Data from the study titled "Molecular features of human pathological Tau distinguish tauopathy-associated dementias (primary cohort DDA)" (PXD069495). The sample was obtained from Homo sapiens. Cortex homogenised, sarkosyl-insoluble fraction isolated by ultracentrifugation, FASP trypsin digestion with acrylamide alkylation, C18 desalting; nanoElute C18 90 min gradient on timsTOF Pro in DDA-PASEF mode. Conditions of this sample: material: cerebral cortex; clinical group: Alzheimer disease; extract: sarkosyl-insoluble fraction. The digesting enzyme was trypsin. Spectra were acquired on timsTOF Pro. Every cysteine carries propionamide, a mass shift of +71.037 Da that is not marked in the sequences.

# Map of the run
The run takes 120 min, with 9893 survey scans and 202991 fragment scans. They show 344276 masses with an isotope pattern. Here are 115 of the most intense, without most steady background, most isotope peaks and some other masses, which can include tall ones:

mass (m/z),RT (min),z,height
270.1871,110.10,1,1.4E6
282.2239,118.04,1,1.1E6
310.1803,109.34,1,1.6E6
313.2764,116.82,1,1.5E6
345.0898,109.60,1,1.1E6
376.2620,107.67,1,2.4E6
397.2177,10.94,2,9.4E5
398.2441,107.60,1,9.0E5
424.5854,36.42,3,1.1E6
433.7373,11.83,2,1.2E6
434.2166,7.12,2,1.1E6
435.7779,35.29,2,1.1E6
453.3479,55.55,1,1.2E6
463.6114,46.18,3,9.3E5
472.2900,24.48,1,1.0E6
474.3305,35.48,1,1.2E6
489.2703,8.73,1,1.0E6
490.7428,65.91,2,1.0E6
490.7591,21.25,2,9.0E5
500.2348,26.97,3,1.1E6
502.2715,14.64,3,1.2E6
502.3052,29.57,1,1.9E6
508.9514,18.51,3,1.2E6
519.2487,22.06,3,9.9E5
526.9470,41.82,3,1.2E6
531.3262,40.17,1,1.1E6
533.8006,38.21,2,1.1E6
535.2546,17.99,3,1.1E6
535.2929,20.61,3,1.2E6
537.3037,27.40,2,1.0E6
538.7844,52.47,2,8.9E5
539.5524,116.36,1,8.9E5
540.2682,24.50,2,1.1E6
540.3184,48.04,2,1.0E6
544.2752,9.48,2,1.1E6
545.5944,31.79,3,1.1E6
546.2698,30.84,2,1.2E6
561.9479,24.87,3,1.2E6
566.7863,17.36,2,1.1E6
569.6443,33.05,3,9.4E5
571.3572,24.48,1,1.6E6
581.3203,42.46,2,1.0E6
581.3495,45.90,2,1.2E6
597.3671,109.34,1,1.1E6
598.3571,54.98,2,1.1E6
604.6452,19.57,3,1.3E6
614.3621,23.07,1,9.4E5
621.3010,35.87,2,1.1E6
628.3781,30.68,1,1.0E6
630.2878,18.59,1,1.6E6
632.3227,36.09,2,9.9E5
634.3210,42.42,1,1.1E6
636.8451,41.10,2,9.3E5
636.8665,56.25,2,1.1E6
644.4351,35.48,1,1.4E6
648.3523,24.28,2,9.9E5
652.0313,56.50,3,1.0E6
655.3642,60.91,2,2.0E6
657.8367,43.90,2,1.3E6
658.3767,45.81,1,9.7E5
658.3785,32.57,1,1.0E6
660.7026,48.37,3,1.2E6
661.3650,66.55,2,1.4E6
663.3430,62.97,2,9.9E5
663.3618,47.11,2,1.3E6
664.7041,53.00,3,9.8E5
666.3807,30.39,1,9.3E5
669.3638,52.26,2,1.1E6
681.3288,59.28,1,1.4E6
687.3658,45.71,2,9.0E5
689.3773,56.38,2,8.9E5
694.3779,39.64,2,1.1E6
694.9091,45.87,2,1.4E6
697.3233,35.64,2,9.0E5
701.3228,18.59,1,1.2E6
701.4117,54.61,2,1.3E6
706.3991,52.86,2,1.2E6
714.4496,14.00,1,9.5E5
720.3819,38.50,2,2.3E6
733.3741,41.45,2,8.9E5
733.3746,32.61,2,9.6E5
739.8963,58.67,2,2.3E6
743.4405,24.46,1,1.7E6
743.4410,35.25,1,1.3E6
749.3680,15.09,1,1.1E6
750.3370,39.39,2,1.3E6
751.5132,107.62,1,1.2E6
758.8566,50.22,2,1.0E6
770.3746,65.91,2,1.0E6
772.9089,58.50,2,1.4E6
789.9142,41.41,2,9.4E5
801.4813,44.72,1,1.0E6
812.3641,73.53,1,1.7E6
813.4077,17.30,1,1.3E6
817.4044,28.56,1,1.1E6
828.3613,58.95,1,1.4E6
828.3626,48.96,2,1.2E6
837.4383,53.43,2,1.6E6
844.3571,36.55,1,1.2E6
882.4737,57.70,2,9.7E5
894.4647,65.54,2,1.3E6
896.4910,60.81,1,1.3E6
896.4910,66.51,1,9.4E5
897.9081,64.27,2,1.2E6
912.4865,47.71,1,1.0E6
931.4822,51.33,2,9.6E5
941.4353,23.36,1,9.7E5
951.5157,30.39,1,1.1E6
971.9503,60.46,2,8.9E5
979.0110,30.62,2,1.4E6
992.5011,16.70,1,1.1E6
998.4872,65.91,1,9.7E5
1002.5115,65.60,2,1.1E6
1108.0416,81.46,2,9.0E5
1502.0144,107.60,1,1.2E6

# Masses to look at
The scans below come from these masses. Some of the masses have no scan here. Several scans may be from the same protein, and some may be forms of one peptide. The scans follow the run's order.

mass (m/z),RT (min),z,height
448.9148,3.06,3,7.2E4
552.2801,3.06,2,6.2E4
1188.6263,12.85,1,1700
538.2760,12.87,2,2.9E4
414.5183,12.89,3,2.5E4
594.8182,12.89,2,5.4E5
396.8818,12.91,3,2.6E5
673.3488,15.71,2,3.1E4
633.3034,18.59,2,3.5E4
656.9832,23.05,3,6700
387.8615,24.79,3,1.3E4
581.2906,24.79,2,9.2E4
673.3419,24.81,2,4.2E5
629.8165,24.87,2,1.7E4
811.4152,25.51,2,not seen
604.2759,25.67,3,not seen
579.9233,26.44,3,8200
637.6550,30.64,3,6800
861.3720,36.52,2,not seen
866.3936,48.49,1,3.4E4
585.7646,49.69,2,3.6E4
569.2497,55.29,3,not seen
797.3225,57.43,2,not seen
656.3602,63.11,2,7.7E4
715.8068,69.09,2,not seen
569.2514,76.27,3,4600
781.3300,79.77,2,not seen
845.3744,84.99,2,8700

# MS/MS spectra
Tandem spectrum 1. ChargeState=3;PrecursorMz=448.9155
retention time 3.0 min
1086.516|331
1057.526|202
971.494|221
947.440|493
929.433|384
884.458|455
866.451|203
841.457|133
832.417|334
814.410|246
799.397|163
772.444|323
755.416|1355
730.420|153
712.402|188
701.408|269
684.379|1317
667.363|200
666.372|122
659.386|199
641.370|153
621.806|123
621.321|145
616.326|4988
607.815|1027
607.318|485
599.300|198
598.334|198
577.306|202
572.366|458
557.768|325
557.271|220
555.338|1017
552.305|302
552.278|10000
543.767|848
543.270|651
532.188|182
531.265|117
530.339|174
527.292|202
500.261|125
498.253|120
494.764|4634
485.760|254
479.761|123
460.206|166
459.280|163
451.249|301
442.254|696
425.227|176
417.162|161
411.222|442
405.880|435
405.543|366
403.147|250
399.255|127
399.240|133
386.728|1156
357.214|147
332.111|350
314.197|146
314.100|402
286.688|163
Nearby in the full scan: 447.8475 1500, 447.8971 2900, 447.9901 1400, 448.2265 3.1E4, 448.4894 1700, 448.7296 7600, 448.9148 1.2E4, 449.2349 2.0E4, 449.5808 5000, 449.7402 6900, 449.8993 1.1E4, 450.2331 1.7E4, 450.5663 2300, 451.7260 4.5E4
Marked peaks: y3 +QRR at 459.280; y4 +L at 572.366; y4++ at 286.688; y5 +E at 701.408; y6 +A at 772.444; y6++ at 386.728; y7++ +E at 451.249; y8++ +S at 494.764; y9++ +D at 552.278; y10++ +K at 616.326; y10+++ at 411.222; b3 +LKD at 357.214; y2-NH3 at 314.197; y3-NH3 at 442.254; y4-NH3 at 555.338; y5-NH3 at 684.379; y6-NH3 at 755.416; y7-NH3 at 884.458; y8-NH3 at 971.494; y8-H2O++ at 485.760; y9-NH3 at 1086.516; y9-H2O++ at 543.270; y9-NH3++ at 543.767; y10-H2O++ at 607.318; y10-NH3++ at 607.815; b10-NH3++ at 577.306; internal DSE-H2O at 314.100; internal DSE at 332.111; internal DSEA at 403.147; internal SEAE at 417.162; internal KDSE at 460.206; internal ELQR at 527.292
Hits:
- LKDSEAELQRR 99%
From: Septin-7 (SEPTIN7, Q16181)

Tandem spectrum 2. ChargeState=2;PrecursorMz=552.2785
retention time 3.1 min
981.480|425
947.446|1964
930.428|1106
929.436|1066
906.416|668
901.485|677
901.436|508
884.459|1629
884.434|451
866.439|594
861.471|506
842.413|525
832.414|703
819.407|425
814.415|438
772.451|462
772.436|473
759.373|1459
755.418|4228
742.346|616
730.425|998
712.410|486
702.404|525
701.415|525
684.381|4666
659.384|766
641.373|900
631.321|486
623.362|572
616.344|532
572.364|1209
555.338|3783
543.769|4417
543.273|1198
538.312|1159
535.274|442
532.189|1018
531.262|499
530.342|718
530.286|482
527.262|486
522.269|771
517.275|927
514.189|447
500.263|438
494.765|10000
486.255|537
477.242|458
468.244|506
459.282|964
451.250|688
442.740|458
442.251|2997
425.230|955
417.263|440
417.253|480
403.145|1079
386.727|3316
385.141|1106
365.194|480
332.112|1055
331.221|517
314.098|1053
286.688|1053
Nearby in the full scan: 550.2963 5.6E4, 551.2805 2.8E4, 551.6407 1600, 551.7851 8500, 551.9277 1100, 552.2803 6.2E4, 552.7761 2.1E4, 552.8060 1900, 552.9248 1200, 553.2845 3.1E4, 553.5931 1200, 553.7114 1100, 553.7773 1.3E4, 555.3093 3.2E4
Relative to scan 1, this peptide measures about 241.18 Da lighter. Recurring here: scan 1's y3, y4, y4++, y5, y6, y6++, y7++ and y8++.
Marked peaks: y2 +RR at 331.221; y3 +Q at 459.282; y4 +L at 572.364; y4++ at 286.688; y5 +E at 701.415; y6 +A at 772.436; y6++ at 386.727; y7 +E at 901.485; y7++ at 451.250; y8++ +S at 494.765; b3 +DSE at 332.112; b4 +A at 403.145; b5 +E at 532.189; b8 +LQR at 929.436; y3-NH3 at 442.251; y4-NH3 at 555.338; y5-NH3 at 684.381; y6-NH3 at 755.418; y7-NH3 at 884.459; y7-NH3++ at 442.740; y8-NH3++ at 486.255; b3-H2O at 314.098; b4-H2O at 385.141; a8 at 901.436; prec-H2O++ at 543.273; prec-NH3++ at 543.769
Hits:
- DSEAELQRR 99%
From: Septin-7 (SEPTIN7, Q16181)

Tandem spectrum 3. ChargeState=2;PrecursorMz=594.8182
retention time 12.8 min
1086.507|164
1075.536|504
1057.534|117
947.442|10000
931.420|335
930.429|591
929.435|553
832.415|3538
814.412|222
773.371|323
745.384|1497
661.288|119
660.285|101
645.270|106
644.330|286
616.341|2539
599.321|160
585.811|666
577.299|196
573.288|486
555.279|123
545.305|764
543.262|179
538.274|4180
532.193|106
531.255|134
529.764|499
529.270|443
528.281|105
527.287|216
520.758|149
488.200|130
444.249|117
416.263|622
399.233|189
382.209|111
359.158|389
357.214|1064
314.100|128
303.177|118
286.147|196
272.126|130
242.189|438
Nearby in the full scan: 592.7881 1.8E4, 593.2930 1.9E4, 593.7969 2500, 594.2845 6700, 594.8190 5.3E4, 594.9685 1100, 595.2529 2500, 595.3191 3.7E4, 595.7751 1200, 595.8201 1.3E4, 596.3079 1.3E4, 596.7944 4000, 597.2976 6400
Against scan 1, the neutral mass is about 156.10 Da lighter. Recurring here: scan 1's b3. Shifted by that mass, divided by the ion's charge: scan 1's y3 to 303.177 (y2 here), y4 to 416.263 (y3 here), y5 to 545.305 (y4 here), y6 to 616.341 (y5 here), y10++ to 538.274 (y9++ here).
Marked peaks: y2 +QR at 303.177; y3 +L at 416.263; y4 +E at 545.305; y5 +A at 616.341; y6 +E at 745.384; y7 +S at 832.415; y8 +D at 947.442; y9 +K at 1075.536; y9++ at 538.274; b2 +LK at 242.189; b3 +D at 357.214; b4 +S at 444.249; b5 +E at 573.288; b6 +A at 644.330; b7 +E at 773.371; y2-NH3 at 286.147; y3-NH3 at 399.233; y4-H2O at 527.287; y4-NH3 at 528.281; y5-NH3 at 599.321; y7-H2O at 814.412; y8-H2O at 929.435; y8-NH3 at 930.429; y9-H2O at 1057.534; y9-H2O++ at 529.270; y9-NH3++ at 529.764; b5-H2O at 555.279; prec-H2O++ at 585.811
Hits:
- LKDSEAELQR 99%
From: Septin-7 (SEPTIN7, Q16181)

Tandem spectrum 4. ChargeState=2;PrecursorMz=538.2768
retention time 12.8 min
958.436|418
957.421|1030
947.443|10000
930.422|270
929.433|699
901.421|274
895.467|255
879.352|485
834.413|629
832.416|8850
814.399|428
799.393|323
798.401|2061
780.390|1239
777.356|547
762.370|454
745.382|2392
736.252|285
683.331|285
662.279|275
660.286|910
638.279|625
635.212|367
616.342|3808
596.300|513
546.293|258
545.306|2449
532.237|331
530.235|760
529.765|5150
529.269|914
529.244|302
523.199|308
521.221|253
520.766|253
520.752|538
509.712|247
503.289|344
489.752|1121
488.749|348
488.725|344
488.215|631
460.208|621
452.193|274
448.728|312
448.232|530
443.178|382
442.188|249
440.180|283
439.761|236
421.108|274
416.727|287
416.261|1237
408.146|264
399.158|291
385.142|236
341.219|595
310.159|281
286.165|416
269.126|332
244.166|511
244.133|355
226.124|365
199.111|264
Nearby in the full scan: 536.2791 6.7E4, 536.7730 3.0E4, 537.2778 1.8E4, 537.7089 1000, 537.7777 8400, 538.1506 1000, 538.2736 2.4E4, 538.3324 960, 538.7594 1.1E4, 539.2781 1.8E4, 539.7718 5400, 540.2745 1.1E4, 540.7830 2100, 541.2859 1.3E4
Compared with scan 3, this peptide measures about 113.08 Da lighter. The two peak together, so the shorter may have broken off the longer in the ion source. The peaks in common include scan 3's y3, y4, y5, y6, y7 and y8. Shifted by that mass: scan 3's b3 to 244.133 (b2 here), b5 to 460.208 (b4 here), b7 to 660.286 (b6 here).
Marked peaks: y3 +LQR at 416.261; y4 +E at 545.306; y5 +A at 616.342; y6 +E at 745.382; y7 +S at 832.416; y8 +D at 947.443; b2 +KD at 244.133; b4 +SE at 460.208; b6 +AE at 660.286; b8 +LQ at 901.421; y7-H2O at 814.399; y8-H2O at 929.433; y8-NH3 at 930.422; b4-H2O at 442.188; b4-NH3 at 443.178; prec-H2O++ at 529.269; prec-NH3++ at 529.765
Hits:
- KDSEAELQR 99%
From: Septin-7 (SEPTIN7, Q16181)

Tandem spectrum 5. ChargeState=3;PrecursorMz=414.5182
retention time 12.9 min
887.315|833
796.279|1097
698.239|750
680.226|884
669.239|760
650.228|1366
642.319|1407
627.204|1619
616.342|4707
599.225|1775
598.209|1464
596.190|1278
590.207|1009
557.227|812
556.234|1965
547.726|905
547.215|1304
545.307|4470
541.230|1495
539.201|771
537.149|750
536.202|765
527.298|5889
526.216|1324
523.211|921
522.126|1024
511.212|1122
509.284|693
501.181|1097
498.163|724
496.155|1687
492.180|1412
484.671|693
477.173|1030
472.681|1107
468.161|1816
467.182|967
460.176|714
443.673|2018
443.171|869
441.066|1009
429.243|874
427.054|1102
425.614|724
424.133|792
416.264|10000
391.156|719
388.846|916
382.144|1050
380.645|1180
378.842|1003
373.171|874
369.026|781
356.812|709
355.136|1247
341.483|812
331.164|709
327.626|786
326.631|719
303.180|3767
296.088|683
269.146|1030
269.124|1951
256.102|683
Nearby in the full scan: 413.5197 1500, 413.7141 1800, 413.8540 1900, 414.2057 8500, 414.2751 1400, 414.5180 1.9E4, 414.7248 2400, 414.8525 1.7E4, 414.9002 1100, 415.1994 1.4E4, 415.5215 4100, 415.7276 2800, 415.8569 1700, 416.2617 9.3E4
Compared with scan 3, the neutral mass is about 52.91 Da heavier. The peaks in common include scan 3's y2, y3, y4 and y5.
Marked peaks: y2 +QR at 303.180; y3 +L at 416.264; y4 +E at 545.307; y5 +A at 616.342; y7++ +SE[Cation:Fe] at 443.171; y4-H2O at 527.298; internal KDS at 331.164
Hits:
- LKDSEAELQR with an iron(III) ion in place of three protons (+52.911 Da) (unlocalised) 90%
From: Septin-7 (SEPTIN7, Q16181)

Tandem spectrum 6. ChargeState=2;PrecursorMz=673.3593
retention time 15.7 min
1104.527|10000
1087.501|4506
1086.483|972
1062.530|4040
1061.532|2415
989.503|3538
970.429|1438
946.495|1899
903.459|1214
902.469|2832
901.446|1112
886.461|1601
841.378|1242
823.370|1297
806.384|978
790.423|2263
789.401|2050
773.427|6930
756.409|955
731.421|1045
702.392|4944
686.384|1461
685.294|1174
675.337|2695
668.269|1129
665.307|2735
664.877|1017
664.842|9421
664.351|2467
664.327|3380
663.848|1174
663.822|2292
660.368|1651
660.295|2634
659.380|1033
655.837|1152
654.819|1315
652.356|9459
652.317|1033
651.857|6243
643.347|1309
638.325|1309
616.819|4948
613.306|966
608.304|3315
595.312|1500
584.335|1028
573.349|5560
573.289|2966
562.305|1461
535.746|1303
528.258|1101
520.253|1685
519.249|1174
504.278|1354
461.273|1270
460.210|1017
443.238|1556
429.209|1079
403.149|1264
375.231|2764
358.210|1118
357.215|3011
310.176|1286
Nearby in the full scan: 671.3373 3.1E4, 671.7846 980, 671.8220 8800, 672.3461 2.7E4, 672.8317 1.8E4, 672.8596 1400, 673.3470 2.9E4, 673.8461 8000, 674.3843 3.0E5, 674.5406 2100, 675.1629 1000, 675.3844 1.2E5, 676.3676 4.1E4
Against scan 1, the neutral mass is about 0.98 Da heavier. The peaks in common include that scan's b3. Shifted by that mass, divided by the ion's charge: that scan's y4 to 573.349, y5 to 702.392, y6 to 773.427, y10++ to 616.819.
Marked peaks: y4 at 573.349; y5 +E at 702.392; y6 +A at 773.427; y7 +E at 902.469; y8 +S at 989.503; y9 +D at 1104.527; y10++ +K at 616.819; b3 +LKD at 357.215; b5 +SE at 573.289; b8 +AEL at 886.461; y3-NH3 at 443.238; y6-NH3 at 756.409; y9-NH3 at 1087.501; y10-NH3++ at 608.304; prec-H2O++ at 664.351; prec-NH3++ at 664.842; internal DSEA at 403.149
Hits:
- LKDSEAELQR[Deamidated]R 90%
- LKDSEAELQRR[Deamidated] 10%
From: Septin-7 (SEPTIN7, Q16181)

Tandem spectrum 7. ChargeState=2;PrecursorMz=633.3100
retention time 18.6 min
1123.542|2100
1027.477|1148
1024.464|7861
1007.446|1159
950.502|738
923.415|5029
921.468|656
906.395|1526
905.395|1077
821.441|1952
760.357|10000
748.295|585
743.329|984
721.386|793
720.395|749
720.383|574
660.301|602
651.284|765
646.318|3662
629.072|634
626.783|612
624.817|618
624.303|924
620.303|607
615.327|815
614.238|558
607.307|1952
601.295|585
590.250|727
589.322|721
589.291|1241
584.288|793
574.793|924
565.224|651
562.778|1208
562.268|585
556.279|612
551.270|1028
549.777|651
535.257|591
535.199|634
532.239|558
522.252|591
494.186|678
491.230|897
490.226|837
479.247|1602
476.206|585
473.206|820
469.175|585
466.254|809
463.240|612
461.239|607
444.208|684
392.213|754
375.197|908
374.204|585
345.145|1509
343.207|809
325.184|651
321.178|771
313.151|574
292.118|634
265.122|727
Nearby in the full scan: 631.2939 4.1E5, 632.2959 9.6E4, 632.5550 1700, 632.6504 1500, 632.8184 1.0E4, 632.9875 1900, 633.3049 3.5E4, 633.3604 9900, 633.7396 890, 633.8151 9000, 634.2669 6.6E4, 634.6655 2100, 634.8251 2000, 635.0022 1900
Marked peaks: y3 +NNK at 375.197; y4 +D at 490.226; y5 +V at 589.291; y6 +G at 646.318; y7 +N at 760.357; y8 +Y at 923.415; y9 +T at 1024.464; y10 +V at 1123.542; y10++ at 562.268; b6 at 620.303; y4-NH3 at 473.206; y7-NH3 at 743.329; y8-H2O at 905.395; y8-NH3 at 906.395; y9-NH3 at 1007.446; b4-H2O at 325.184; b7-NH3 at 660.301; prec-H2O++ at 624.303
Hits:
- AAVTYNGVDNNK 99%
From: Septin-7 (SEPTIN7, Q16181)

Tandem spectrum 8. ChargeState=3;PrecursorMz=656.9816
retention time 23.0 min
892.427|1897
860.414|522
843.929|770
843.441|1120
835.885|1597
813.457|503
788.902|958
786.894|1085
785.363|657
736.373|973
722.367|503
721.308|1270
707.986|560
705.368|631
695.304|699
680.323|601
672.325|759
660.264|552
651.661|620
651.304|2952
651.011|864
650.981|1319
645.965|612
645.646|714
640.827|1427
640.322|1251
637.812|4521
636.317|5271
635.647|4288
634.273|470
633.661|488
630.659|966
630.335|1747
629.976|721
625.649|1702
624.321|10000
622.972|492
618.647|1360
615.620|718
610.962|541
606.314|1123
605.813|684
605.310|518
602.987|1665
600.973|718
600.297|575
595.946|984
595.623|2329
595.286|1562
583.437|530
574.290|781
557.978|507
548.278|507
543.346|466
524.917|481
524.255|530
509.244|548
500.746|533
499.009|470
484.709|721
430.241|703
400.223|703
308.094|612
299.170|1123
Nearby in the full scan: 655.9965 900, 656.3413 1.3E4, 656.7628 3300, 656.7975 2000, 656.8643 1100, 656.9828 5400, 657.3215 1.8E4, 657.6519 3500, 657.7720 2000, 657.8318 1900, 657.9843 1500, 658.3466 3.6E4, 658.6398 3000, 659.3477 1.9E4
Marked peaks: y10++ at 637.812; y11++ +S[Phospho] at 721.308; y12++ +K at 785.363; y13++ +T at 835.885; y14++ +L at 892.427; y14+++ at 595.286; b3 +GQL at 299.170; b4 +T at 400.223; b6 +KS[Phospho] at 695.304; y10-CH4SO++ at 605.813; y11-H3PO4++ at 672.325; y12-H3PO4++ at 736.373; y13-H3PO4++ at 786.894; y14-H3PO4++ at 843.441; prec-H3PO4+++ at 624.321; prec-CH4SO+++ at 635.647; prec-H2O+++ at 650.981; prec-NH3+++ at 651.304; y14+++ isotope at 595.623
Hits:
- GQLTKS[Phospho]PLAQM[Oxidation]EEERR 80%
- GQLTKS[Phospho]P[Oxidation]LAQMEEERR 10%
- none of these 10%
From: Septin-7 (SEPTIN7, Q16181)

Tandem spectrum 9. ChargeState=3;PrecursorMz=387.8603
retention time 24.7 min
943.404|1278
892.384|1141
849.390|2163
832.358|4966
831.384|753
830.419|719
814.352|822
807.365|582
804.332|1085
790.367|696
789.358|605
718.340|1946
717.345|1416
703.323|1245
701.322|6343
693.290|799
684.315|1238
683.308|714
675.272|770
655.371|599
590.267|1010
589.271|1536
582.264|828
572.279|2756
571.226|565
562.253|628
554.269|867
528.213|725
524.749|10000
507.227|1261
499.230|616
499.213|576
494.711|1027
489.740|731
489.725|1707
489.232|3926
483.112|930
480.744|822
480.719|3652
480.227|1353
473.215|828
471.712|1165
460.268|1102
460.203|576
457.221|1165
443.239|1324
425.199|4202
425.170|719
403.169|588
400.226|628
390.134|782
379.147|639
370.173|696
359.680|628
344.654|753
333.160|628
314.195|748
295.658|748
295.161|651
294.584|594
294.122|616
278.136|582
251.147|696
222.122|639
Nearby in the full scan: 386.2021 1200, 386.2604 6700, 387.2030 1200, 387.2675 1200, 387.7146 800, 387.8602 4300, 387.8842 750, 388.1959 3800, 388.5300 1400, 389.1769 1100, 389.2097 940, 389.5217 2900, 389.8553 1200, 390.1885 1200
Marked peaks: y3 +ERR at 460.268; y4++ +E at 295.161; y5 +E at 718.340; y5++ at 359.680; y6 +M at 849.390; y6++ at 425.199; y7++ +Q at 489.232; y8++ +A at 524.749; y2-NH3 at 314.195; y3-NH3 at 443.239; y3-NH3++ at 222.122; y4-NH3 at 572.279; y5-NH3 at 701.322; y6-H2O at 831.384; y6-NH3 at 832.358; y7-H2O++ at 480.227; y7-NH3++ at 480.719; b6-H2O at 684.315; internal MEE at 390.134
Hits:
- LAQMEEERR 99%
From: Septin-7 (SEPTIN7, Q16181)

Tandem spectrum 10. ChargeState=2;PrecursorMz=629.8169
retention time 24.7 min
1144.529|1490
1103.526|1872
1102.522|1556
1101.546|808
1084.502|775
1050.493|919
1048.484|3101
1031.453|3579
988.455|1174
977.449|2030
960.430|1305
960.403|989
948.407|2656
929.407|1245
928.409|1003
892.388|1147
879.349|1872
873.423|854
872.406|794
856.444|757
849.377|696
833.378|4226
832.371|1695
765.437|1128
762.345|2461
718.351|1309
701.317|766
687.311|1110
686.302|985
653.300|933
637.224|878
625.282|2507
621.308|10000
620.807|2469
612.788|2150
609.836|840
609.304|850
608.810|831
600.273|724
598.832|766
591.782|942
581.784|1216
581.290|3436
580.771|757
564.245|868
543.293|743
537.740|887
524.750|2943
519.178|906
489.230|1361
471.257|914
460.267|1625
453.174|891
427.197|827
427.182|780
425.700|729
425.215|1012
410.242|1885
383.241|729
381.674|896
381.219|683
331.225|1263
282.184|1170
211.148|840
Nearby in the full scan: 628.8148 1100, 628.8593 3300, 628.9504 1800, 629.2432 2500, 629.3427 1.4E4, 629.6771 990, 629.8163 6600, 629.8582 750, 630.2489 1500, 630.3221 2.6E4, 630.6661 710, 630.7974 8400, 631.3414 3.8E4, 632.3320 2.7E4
Compared with scan 9, this peptide measures about 97.06 Da heavier. Shared peaks include that scan's y3, y5, y6, y7++ and y8++.
Marked peaks: y2 +RR at 331.225; y3 +E at 460.267; y5 +EE at 718.351; y6 +M at 849.377; y7 +Q at 977.449; y7++ at 489.230; y8 +A at 1048.484; y8++ at 524.750; y9++ +L at 581.290; b2 +PL at 211.148; b3 +A at 282.184; b4 +Q at 410.242; b8 at 928.409; b9 +R at 1084.502; y5-NH3 at 701.317; y6-NH3 at 832.371; y7-NH3 at 960.430; y8-NH3 at 1031.453; y9-NH3 at 1144.529; b6-NH3 at 653.300; prec-H2O++ at 620.807; prec-NH3++ at 621.308; internal MEEE at 519.178
Hits:
- PLAQMEEERR 99%
From: Septin-7 (SEPTIN7, Q16181)

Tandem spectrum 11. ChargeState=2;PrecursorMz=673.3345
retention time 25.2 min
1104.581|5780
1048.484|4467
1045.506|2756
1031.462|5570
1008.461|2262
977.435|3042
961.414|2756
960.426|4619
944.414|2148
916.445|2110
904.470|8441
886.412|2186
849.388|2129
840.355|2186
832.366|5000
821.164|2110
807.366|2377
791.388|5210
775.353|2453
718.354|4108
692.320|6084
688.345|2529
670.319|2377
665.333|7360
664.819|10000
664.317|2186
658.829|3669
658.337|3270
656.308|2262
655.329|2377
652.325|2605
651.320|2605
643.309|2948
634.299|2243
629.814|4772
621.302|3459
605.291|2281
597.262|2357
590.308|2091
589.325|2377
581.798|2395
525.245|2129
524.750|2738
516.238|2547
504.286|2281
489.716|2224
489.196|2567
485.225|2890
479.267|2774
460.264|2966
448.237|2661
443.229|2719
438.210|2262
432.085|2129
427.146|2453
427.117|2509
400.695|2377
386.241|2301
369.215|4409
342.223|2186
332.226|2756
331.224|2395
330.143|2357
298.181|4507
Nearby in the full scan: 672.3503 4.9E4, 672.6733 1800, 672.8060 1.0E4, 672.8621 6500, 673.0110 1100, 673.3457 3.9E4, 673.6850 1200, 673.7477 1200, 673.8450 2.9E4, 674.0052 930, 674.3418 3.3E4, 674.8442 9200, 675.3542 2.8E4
Relative to scan 10, the neutral mass is about 87.04 Da heavier. Shared peaks include scan 10's y2, y3, y5, y6, y7, y8 and y8++. Shifted by that mass: scan 10's b2 to 298.181 (b3 here), b3 to 369.215 (b4 here).
Marked peaks: y2 +RR at 331.224; y3 +E at 460.264; y5 +EE at 718.354; y6 +M at 849.388; y7 +Q at 977.435; y8 +A at 1048.484; y8++ at 524.750; y10++ +PL at 629.814; b3 +SPL at 298.181; b4 +A at 369.215; b8 at 886.412; y3-NH3 at 443.229; y6-NH3 at 832.366; y7-NH3 at 960.426; y8-NH3 at 1031.462; y8-NH3++ at 516.238; y10-NH3++ at 621.302; b5-H2O at 479.267; prec-H2O++ at 664.317; prec-NH3++ at 664.819
Hits:
- SPLAQMEEERR 99%
From: Septin-7 (SEPTIN7, Q16181)

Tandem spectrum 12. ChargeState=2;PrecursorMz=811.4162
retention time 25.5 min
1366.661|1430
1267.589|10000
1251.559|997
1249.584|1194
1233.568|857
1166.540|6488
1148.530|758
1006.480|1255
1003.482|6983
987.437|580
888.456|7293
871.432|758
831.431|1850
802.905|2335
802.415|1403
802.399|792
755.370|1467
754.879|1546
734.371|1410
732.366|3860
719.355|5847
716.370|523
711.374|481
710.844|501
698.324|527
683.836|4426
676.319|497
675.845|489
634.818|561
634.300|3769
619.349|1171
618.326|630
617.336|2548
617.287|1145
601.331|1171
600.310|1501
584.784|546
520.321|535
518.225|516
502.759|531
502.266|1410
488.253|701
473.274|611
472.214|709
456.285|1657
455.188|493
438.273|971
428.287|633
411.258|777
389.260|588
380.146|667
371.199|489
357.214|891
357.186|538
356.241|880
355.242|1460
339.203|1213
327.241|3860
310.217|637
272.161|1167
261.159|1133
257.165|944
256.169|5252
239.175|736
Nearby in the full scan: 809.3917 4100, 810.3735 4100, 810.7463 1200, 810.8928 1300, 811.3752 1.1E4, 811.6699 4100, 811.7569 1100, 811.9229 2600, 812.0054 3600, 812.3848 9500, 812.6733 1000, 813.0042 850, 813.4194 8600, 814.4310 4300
Marked peaks: y2 +NK at 261.159; y5 +NNK at 617.336; y6 +D at 732.366; y7 +V at 831.431; y8 +G at 888.456; y9 +N[Deamidated] at 1003.482; y10 +Y at 1166.540; y11 +T at 1267.589; y11++ at 634.300; y12 +V at 1366.661; y12++ at 683.836; y13++ +A at 719.355; y14++ +A at 754.879; b3 +LAA at 256.169; b5 +VT at 456.285; b6 +Y at 619.349; b7 +N[Deamidated] at 734.371; b12 at 1233.568; y5-NH3 at 600.310; y8-NH3 at 871.432; y10-H2O at 1148.530; y11-H2O at 1249.584; y13-NH3++ at 710.844; b5-H2O at 438.273; b6-H2O at 601.331; b7-H2O at 716.370; a5 at 428.287; prec-H2O++ at 802.415; prec-NH3++ at 802.905; internal AVT at 272.161; internal TYN[Deamidated] at 380.146; internal DNNK at 472.214
Hits:
- LAAVTYN[Deamidated]GVDNNKNK 99%
From: Septin-7 (SEPTIN7, Q16181)

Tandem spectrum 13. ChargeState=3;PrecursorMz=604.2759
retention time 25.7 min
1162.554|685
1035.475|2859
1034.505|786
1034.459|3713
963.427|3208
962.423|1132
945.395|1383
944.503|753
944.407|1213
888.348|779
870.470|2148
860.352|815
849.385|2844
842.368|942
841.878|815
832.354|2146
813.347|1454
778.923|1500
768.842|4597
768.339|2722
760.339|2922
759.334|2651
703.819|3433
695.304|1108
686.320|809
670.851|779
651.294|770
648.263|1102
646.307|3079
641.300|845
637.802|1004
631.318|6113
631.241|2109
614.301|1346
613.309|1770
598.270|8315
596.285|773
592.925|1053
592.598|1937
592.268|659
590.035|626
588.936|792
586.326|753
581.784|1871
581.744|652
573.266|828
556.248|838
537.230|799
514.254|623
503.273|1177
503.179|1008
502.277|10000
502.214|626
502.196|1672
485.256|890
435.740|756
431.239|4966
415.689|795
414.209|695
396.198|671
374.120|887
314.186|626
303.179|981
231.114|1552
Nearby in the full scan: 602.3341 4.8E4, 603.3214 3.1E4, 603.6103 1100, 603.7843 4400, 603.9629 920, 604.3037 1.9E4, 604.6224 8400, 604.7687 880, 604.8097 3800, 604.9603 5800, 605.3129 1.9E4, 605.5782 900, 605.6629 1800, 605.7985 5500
Marked peaks: y2 +QR at 303.179; y3 +Q at 431.239; y4 +A at 502.277; y5 +E at 631.318; y6 +W[Dioxidation] at 849.385; y7 +N at 963.427; y8 +A at 1034.459; y9 +K at 1162.554; y9++ at 581.784; y10++ +E at 646.307; y11++ +D at 703.819; y12++ +E at 768.339; y13++ +F at 841.878; b8 at 962.423; y3-NH3 at 414.209; y5-H2O at 613.309; y6-NH3 at 832.354; y9-NH3++ at 573.266; y11-NH3++ at 695.304; b4-H2O at 502.196; b4-NH3 at 503.179; b5-H2O at 631.241; b6-H2O at 759.334; b7-H2O++ at 415.689; b8-H2O at 944.407; b8-NH3 at 945.395; b9-H2O++ at 581.744; prec-H2O+++ at 598.270; internal EDE at 374.120; internal EDEK at 502.214; y12++ isotope at 768.842
Hits:
- QFEDEKANW[Dioxidation]EAQQR 90%
From: Septin-7 (SEPTIN7, Q16181)

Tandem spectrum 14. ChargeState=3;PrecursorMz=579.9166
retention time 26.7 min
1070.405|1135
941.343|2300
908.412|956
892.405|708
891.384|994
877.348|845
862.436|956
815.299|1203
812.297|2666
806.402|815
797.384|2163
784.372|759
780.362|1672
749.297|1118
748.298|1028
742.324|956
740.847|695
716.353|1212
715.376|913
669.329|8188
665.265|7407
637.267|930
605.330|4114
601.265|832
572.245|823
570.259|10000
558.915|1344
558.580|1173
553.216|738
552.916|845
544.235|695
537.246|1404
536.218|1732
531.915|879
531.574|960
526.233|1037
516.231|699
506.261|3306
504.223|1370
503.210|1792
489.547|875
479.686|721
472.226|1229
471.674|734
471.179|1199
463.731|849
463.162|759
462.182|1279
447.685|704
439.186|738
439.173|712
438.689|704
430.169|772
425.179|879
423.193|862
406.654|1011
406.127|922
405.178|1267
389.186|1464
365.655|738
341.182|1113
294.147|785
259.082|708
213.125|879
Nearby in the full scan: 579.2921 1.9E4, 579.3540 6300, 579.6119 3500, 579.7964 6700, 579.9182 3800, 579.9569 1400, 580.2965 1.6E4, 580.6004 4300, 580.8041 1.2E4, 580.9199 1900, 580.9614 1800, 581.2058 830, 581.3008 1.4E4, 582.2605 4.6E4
Marked peaks: y2 +M[Oxidation]K at 294.147; y3 +E at 423.193; y4 +F at 570.259; y5 +V at 669.329; y6 +Q at 797.384; b3 +KME at 389.186; b6 +M[Dioxidation]EM at 812.297; b6++ at 406.654; b7 +E at 941.343; b7++ at 471.179; y3-H2O at 405.178; y4-CH4SO at 506.261; y5-CH4SO at 605.330; y6-NH3 at 780.362; y7-CH4SO at 862.436; y7-H2O at 908.412; prec-CH4SO+++ at 558.580; prec-CH4SO+++ isotope at 558.915
Hits:
- KMEM[Dioxidation]EMEQVFEM[Oxidation]K 50%
- KMEMEM[Dioxidation]EQVFEM[Oxidation]K 40%
- none of these 10%
From: Septin-7 (SEPTIN7, Q16181)

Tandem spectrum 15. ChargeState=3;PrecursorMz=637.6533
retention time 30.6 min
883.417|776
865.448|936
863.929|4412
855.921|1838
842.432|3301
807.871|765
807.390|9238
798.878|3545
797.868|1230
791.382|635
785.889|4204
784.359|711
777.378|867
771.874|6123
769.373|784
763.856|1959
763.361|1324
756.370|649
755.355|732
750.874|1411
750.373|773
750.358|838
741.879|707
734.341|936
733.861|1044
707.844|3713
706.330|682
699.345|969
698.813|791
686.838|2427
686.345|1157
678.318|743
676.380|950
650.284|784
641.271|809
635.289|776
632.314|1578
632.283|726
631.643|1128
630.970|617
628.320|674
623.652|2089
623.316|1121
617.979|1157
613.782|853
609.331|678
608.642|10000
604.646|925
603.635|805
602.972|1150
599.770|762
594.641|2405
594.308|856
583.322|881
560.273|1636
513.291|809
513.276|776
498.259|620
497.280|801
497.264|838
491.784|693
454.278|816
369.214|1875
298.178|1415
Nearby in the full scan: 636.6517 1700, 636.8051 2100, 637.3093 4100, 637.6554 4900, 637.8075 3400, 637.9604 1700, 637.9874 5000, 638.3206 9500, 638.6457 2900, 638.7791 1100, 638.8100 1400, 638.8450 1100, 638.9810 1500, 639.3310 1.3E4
Compared with scan 11, this peptide measures about 565.28 Da heavier. The peaks in common include that scan's b3 and b4. Moved by the same mass, divided by the ion's charge: scan 11's y8++ to 807.390 (y13++ here).
Marked peaks: y4 at 454.278; y5 +E at 583.322; y8++ +ERR[Deamidated] at 513.276; y11++ +MEE at 707.844; y12++ +Q at 771.874; y13++ +A at 807.390; y14++ +L at 863.929; y15+++ +P at 608.642; b3 +SPL at 298.178; b4 +A at 369.214; b5 +Q at 497.264; b6 +M at 628.320; b13++ at 797.868; y12-NH3++ at 763.361; y13-NH3++ at 798.878; prec-H2O+++ at 631.643; y12-NH3++ isotope at 763.856
Hits:
- SPLAQMEEERR[Deamidated]EHVAK 55%
- SPLAQMEEER[Deamidated]REHVAK 35%
- none of these 10%
From: Septin-7 (SEPTIN7, Q16181)

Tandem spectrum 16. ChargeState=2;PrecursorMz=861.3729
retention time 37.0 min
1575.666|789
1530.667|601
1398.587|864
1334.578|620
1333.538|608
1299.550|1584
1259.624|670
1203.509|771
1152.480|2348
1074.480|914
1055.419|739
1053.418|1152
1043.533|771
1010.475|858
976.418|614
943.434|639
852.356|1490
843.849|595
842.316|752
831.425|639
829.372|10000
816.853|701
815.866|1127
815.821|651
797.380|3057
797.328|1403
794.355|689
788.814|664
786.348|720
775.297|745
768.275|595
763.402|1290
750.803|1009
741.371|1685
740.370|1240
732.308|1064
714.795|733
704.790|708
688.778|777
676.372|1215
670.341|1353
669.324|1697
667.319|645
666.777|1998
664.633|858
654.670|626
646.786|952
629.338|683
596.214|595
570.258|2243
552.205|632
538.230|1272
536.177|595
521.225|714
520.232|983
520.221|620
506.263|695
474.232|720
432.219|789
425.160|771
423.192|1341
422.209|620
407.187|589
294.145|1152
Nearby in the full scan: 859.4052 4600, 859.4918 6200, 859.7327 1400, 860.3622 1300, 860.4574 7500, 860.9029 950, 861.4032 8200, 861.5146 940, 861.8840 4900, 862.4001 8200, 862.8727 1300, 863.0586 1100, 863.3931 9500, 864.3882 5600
Marked peaks: y2 +M[Oxidation]K at 294.145; y3 +E at 423.192; y4 +F at 570.258; y5 +V at 669.324; y6 +Q at 797.380; y10 at 1333.538; y12++ +ME at 797.328; b4 at 520.221; b8 at 1053.418; b9 +V at 1152.480; b10 +F at 1299.550; b11++ +E at 714.795; y4-CH4SO at 506.263; y11-CH4SO at 1398.587; y12-NH3++ at 788.814; b6-CH4SO at 732.308; prec-CH4SO++ at 829.372; prec-H2O++ at 852.356
Hits:
- KMEMEM[Oxidation]EQVFEM[Oxidation]K 90%
- KMEM[Oxidation]EMEQVFEM[Oxidation]K 10%
From: Septin-7 (SEPTIN7, Q16181)

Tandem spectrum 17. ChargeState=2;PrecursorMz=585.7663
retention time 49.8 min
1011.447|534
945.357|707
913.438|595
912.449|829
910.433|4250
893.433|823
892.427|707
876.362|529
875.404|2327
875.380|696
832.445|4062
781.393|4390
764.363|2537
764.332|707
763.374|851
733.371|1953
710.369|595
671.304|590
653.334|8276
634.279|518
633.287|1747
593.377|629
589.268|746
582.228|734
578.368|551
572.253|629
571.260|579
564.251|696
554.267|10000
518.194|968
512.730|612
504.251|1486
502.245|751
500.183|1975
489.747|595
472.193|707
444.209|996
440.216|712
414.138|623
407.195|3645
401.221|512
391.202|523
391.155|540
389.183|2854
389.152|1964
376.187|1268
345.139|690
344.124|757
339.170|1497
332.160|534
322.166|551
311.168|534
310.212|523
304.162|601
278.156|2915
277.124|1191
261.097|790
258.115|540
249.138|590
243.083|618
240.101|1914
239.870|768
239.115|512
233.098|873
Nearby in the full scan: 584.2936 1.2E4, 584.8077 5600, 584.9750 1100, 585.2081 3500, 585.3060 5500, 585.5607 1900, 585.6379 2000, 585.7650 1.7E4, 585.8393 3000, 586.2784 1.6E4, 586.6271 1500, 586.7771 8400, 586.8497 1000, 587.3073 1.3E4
Marked peaks: y2 +MK at 278.156; y3 +E at 407.195; y4 +F at 554.267; y5 +V at 653.334; y6 +Q at 781.393; y6++ at 391.202; y7 +E at 910.433; b4 at 518.194; b6 +VF at 764.332; y3-H2O at 389.183; y6-NH3 at 764.363; y7-H2O at 892.427; y8-NH3++ at 512.730; b2-H2O at 243.083; b4-H2O at 500.183; a2 at 233.098; internal VFE at 376.187; internal MEQ at 389.152
Hits:
- EMEQVFEMK 99%
From: Septin-7 (SEPTIN7, Q16181)

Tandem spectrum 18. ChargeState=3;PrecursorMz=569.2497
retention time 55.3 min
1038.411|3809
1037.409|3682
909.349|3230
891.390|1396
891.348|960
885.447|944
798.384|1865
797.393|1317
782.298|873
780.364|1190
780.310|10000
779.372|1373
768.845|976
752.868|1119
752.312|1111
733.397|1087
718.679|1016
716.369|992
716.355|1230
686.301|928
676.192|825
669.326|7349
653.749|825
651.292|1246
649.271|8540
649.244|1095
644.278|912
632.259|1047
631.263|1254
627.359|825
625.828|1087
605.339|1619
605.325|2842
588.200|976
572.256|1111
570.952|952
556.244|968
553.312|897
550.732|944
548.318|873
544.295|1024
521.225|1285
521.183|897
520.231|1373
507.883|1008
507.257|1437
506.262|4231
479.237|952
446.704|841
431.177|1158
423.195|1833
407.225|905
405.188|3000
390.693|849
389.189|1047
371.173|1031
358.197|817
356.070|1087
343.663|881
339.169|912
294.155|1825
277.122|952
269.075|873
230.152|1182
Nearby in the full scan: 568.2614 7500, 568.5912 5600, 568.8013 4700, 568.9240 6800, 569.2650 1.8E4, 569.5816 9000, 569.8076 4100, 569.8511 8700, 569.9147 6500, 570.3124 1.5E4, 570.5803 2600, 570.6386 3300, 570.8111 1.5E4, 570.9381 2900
Against scan 16, this peptide measures about 16.00 Da lighter. Recurring here: scan 16's b4, y3, y5 and y6. Shifted by that mass: scan 16's b8 to 1037.409.
Marked peaks: y3 +EM[Oxidation]K at 423.195; y5 +VF at 669.326; y6 +Q at 797.393; b3 +KME at 389.189; b4 +M at 520.231; b5 +E at 649.271; b6 +M at 780.310; b7 +E at 909.349; b8 +Q at 1037.409; y2-CH4SO at 230.152; y2-NH3 at 277.122; y3-H2O at 405.188; y4-CH4SO at 506.262; y6-H2O at 779.372; y6-NH3 at 780.364; b3-H2O at 371.173; b5-H2O at 631.263; b7-H2O at 891.348; a6 at 752.312; b8 isotope at 1038.411
Hits:
- KMEMEMEQVFEM[Oxidation]K 99%
From: Septin-7 (SEPTIN7, Q16181)

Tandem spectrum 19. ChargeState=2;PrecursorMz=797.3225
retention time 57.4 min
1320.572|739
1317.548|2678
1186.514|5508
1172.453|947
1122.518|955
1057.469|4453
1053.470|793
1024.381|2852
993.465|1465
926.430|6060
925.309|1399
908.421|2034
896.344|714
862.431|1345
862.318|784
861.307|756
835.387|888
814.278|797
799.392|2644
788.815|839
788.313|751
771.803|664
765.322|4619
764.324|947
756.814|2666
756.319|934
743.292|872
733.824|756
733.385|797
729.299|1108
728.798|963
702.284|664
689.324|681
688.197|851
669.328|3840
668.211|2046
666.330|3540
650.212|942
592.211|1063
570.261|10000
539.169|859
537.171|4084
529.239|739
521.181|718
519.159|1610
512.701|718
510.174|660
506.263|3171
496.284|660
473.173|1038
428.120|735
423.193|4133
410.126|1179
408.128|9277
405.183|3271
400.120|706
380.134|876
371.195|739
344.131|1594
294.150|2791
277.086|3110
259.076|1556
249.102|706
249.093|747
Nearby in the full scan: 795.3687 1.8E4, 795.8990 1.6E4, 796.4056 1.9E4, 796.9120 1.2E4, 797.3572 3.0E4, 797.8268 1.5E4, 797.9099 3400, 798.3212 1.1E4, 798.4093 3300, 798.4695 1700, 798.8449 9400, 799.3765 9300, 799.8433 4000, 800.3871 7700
Against scan 18, this peptide measures about 112.10 Da lighter. The peaks in common include scan 18's y3 and y5. Shifted by that mass: that scan's b3 to 277.086 (b2 here), b4 to 408.128 (b3 here), b5 to 537.171 (b4 here), b6 to 668.211 (b5 here), b8 to 925.309 (b7 here).
Marked peaks: y2 +M[Oxidation]K at 294.150; y3 +E at 423.193; y4 +F at 570.261; y5 +V at 669.328; y7 +EQ at 926.430; y8 +M at 1057.469; y8++ at 529.239; y9 +E at 1186.514; y10 +M at 1317.548; b2 +M[Oxidation]E at 277.086; b3 +M at 408.128; b4 +E at 537.171; b5 +M at 668.211; b7 +EQ at 925.309; b8 +V at 1024.381; y3-H2O at 405.183; y4-CH4SO at 506.263; y6-CH4SO at 733.385; y7-CH4SO at 862.431; y7-H2O at 908.421; y9-CH4SO at 1122.518; b2-H2O at 259.076; b4-CH4SO at 473.173; b4-H2O at 519.159; a2 at 249.093; a3 at 380.134; prec-CH4SO++ at 765.322; prec-H2O++ at 788.313; prec-NH3++ at 788.815
Hits:
- M[Oxidation]EMEMEQVFEM[Oxidation]K 99%
From: Septin-7 (SEPTIN7, Q16181)

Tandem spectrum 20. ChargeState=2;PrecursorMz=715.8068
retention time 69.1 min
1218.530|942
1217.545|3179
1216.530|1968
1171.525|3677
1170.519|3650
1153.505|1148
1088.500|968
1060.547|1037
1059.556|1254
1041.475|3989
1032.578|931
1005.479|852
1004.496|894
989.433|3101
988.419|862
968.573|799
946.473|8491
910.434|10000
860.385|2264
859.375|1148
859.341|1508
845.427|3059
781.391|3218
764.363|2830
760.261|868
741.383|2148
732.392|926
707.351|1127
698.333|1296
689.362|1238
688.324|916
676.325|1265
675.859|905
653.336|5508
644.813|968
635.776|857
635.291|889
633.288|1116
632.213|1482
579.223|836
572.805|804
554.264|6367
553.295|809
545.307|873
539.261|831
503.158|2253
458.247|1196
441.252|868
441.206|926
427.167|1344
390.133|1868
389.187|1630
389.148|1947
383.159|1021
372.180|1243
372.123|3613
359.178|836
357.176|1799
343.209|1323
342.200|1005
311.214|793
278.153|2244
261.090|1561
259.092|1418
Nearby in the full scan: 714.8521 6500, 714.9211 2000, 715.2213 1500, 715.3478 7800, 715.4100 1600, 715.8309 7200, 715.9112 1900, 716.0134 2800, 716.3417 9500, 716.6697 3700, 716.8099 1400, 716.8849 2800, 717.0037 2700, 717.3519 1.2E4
Relative to scan 17, the neutral mass is about 260.08 Da heavier. Shared peaks include scan 17's y2, y4, y5, y6 and y7.
Marked peaks: y2 +MK at 278.153; y4 +FE at 554.264; y5 +V at 653.336; y6 +Q at 781.391; y7 +E at 910.434; y8 +M at 1041.475; y9 +E at 1170.519; b2 +EM at 261.090; b3 +E at 390.133; y3-H2O at 389.187; y6-NH3 at 764.363; b3-H2O at 372.123; b4-H2O at 503.158; b6-H2O at 760.261; b7-H2O at 859.341; internal EQV at 357.176; internal MEQ at 389.148; y9 isotope at 1171.525
Hits:
- EMEMEQVFEMK 99%
From: Septin-7 (SEPTIN7, Q16181)

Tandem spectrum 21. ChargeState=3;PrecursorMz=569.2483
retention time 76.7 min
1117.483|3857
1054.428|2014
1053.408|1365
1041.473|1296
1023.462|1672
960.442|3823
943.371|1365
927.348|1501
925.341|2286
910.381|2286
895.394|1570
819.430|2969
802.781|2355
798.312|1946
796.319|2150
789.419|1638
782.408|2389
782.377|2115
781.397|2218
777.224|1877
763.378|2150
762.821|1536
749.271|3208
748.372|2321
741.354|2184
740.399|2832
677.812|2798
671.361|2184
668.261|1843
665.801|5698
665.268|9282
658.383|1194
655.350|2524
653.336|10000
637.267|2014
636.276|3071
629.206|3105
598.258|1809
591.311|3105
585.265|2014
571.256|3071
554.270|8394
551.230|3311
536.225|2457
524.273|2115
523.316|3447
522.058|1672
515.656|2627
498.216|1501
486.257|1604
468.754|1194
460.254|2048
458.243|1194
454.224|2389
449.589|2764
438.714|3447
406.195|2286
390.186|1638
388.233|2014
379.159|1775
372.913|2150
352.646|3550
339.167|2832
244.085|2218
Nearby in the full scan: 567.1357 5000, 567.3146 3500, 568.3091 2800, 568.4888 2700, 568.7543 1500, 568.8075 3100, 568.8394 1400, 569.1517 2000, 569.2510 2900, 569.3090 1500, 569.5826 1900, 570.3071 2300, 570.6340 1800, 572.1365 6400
Compared with scan 20, this peptide measures about 275.12 Da heavier. Recurring here: that scan's y4, y5, y6 and y8. Shifted by that mass: that scan's b2 to 536.225 (b4 here), b3 to 665.268 (b5 here).
Marked peaks: y4 at 554.270; y5 +V at 653.336; y6 +Q at 781.397; y8 +ME at 1041.473; b4 at 536.225; b5 +E at 665.268; b6 +M at 796.319; b7 +E at 925.341; b8 +Q at 1053.408; y6-H2O at 763.378; y8-H2O at 1023.462
Hits:
- KM[Oxidation]EMEMEQVFEMK 55%
- KMEM[Oxidation]EMEQVFEMK 40%
From: Septin-7 (SEPTIN7, Q16181)

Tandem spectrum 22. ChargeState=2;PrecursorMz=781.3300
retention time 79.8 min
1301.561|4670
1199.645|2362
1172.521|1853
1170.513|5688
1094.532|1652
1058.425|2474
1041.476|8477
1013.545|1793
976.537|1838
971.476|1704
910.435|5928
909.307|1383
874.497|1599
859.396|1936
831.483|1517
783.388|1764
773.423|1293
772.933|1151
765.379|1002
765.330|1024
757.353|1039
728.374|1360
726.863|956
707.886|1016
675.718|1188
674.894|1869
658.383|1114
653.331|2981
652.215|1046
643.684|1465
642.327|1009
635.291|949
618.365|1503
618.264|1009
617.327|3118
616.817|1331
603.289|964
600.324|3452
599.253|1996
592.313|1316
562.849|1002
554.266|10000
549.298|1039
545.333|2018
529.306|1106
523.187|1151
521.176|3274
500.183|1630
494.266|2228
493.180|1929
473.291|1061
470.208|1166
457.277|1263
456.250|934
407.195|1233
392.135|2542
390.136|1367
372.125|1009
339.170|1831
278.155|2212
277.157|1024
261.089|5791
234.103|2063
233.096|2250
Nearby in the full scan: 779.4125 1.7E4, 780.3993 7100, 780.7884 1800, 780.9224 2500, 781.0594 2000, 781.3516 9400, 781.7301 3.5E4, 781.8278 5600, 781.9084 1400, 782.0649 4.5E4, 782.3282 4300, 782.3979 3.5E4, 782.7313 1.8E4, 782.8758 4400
Compared with scan 20, this peptide measures about 131.05 Da heavier. Recurring here: scan 20's y2, y4, y5, y7, y8 and y9. Moved by the same mass: that scan's b2 to 392.135 (b3 here), b3 to 521.176 (b4 here).
Marked peaks: y2 +MK at 278.155; y3 +E at 407.195; y4 +F at 554.266; y5 +V at 653.331; y7 +EQ at 910.435; y8 +M at 1041.476; y9 +E at 1170.513; y10 +M at 1301.561; b2 +ME at 261.089; b3 +M at 392.135; b4 +E at 521.176; b5 +M at 652.215; b7 +EQ at 909.307; a2 at 233.096; a4 at 493.180; internal EME-H2O at 372.125; internal EME at 390.136
Hits:
- MEMEMEQVFEMK 99%
From: Septin-7 (SEPTIN7, Q16181)

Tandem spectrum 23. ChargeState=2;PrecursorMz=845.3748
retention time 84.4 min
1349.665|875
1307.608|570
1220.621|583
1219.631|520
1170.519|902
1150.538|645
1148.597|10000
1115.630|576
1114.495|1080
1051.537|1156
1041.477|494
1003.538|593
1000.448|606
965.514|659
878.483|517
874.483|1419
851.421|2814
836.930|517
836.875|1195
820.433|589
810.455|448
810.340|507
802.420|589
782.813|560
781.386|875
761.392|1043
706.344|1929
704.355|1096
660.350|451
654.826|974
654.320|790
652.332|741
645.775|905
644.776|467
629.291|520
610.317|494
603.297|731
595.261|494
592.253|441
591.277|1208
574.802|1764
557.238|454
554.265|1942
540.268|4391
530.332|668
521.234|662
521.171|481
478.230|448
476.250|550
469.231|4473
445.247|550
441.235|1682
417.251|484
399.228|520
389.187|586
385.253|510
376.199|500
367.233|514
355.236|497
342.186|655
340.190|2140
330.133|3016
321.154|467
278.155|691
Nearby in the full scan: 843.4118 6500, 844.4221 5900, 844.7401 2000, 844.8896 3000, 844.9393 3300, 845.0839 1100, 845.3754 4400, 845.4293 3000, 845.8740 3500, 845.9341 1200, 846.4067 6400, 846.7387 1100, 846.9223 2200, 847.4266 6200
Compared with scan 22, this peptide measures about 128.09 Da heavier. Shared peaks include that scan's y2, y4, y8 and y9. Shifted by that mass: that scan's b2 to 389.187 (b3 here).
Marked peaks: y2 +MK at 278.155; y4 +FE at 554.265; y6 +QV at 781.386; y8 +ME at 1041.477; y8++ at 521.234; y9 +E at 1170.519; b3 +KME at 389.187; prec-NH3++ at 836.875
Hits:
- KMEMEMEQVFEMK 90%
From: Septin-7 (SEPTIN7, Q16181)

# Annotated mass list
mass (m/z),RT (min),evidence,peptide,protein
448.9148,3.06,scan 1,LKDSEAELQRR,SEPTIN7
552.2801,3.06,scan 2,DSEAELQRR,SEPTIN7
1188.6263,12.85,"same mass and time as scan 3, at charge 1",LKDSEAELQR,SEPTIN7
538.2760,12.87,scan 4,KDSEAELQR,SEPTIN7
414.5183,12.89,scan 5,"LKDSEAELQR and an iron(III) ion in place of three protons (+52.911 Da), position not fixed by the fragments",SEPTIN7
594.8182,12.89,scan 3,LKDSEAELQR,SEPTIN7
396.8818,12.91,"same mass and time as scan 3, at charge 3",LKDSEAELQR,SEPTIN7
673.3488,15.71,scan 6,LKDSEAELQR[Deamidated]R (site uncertain),SEPTIN7
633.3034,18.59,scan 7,AAVTYNGVDNNK,SEPTIN7
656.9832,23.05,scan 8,GQLTKS[Phospho]PLAQM[Oxidation]EEERR (site uncertain),SEPTIN7
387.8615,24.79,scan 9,LAQMEEERR,SEPTIN7
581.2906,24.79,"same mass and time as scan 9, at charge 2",LAQMEEERR,SEPTIN7
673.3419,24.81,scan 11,SPLAQMEEERR,SEPTIN7
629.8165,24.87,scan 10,PLAQMEEERR,SEPTIN7
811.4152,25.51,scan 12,LAAVTYN[Deamidated]GVDNNKNK,SEPTIN7
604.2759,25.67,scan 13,QFEDEKANW[Dioxidation]EAQQR,SEPTIN7
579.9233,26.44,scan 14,KMEM[Dioxidation]EMEQVFEM[Oxidation]K (site uncertain),SEPTIN7
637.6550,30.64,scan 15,SPLAQMEEERR[Deamidated]EHVAK (site uncertain),SEPTIN7
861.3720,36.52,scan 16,KMEMEM[Oxidation]EQVFEM[Oxidation]K (site uncertain),SEPTIN7
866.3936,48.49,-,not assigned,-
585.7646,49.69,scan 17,EMEQVFEMK,SEPTIN7
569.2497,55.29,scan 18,KMEMEMEQVFEM[Oxidation]K,SEPTIN7
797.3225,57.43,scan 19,M[Oxidation]EMEMEQVFEM[Oxidation]K,SEPTIN7
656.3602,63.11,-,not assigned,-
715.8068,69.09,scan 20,EMEMEQVFEMK,SEPTIN7
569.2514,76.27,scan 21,KM[Oxidation]EMEMEQVFEMK (site uncertain),SEPTIN7
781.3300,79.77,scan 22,MEMEMEQVFEMK,SEPTIN7
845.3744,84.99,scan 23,KMEMEMEQVFEMK,SEPTIN7

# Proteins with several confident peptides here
- Scans 1, 2, 3, 4, 5, 6, 7, 8, 9, 10, 11, 12, 13, 14, 15, 16, 17, 18, 19, 20, 21, 22 and 23: 16 peptides of Septin-7 (SEPTIN7, Q16181). These scans cover residues 314-349, 352-364, 372-382 and 403-416 of its 437 residues.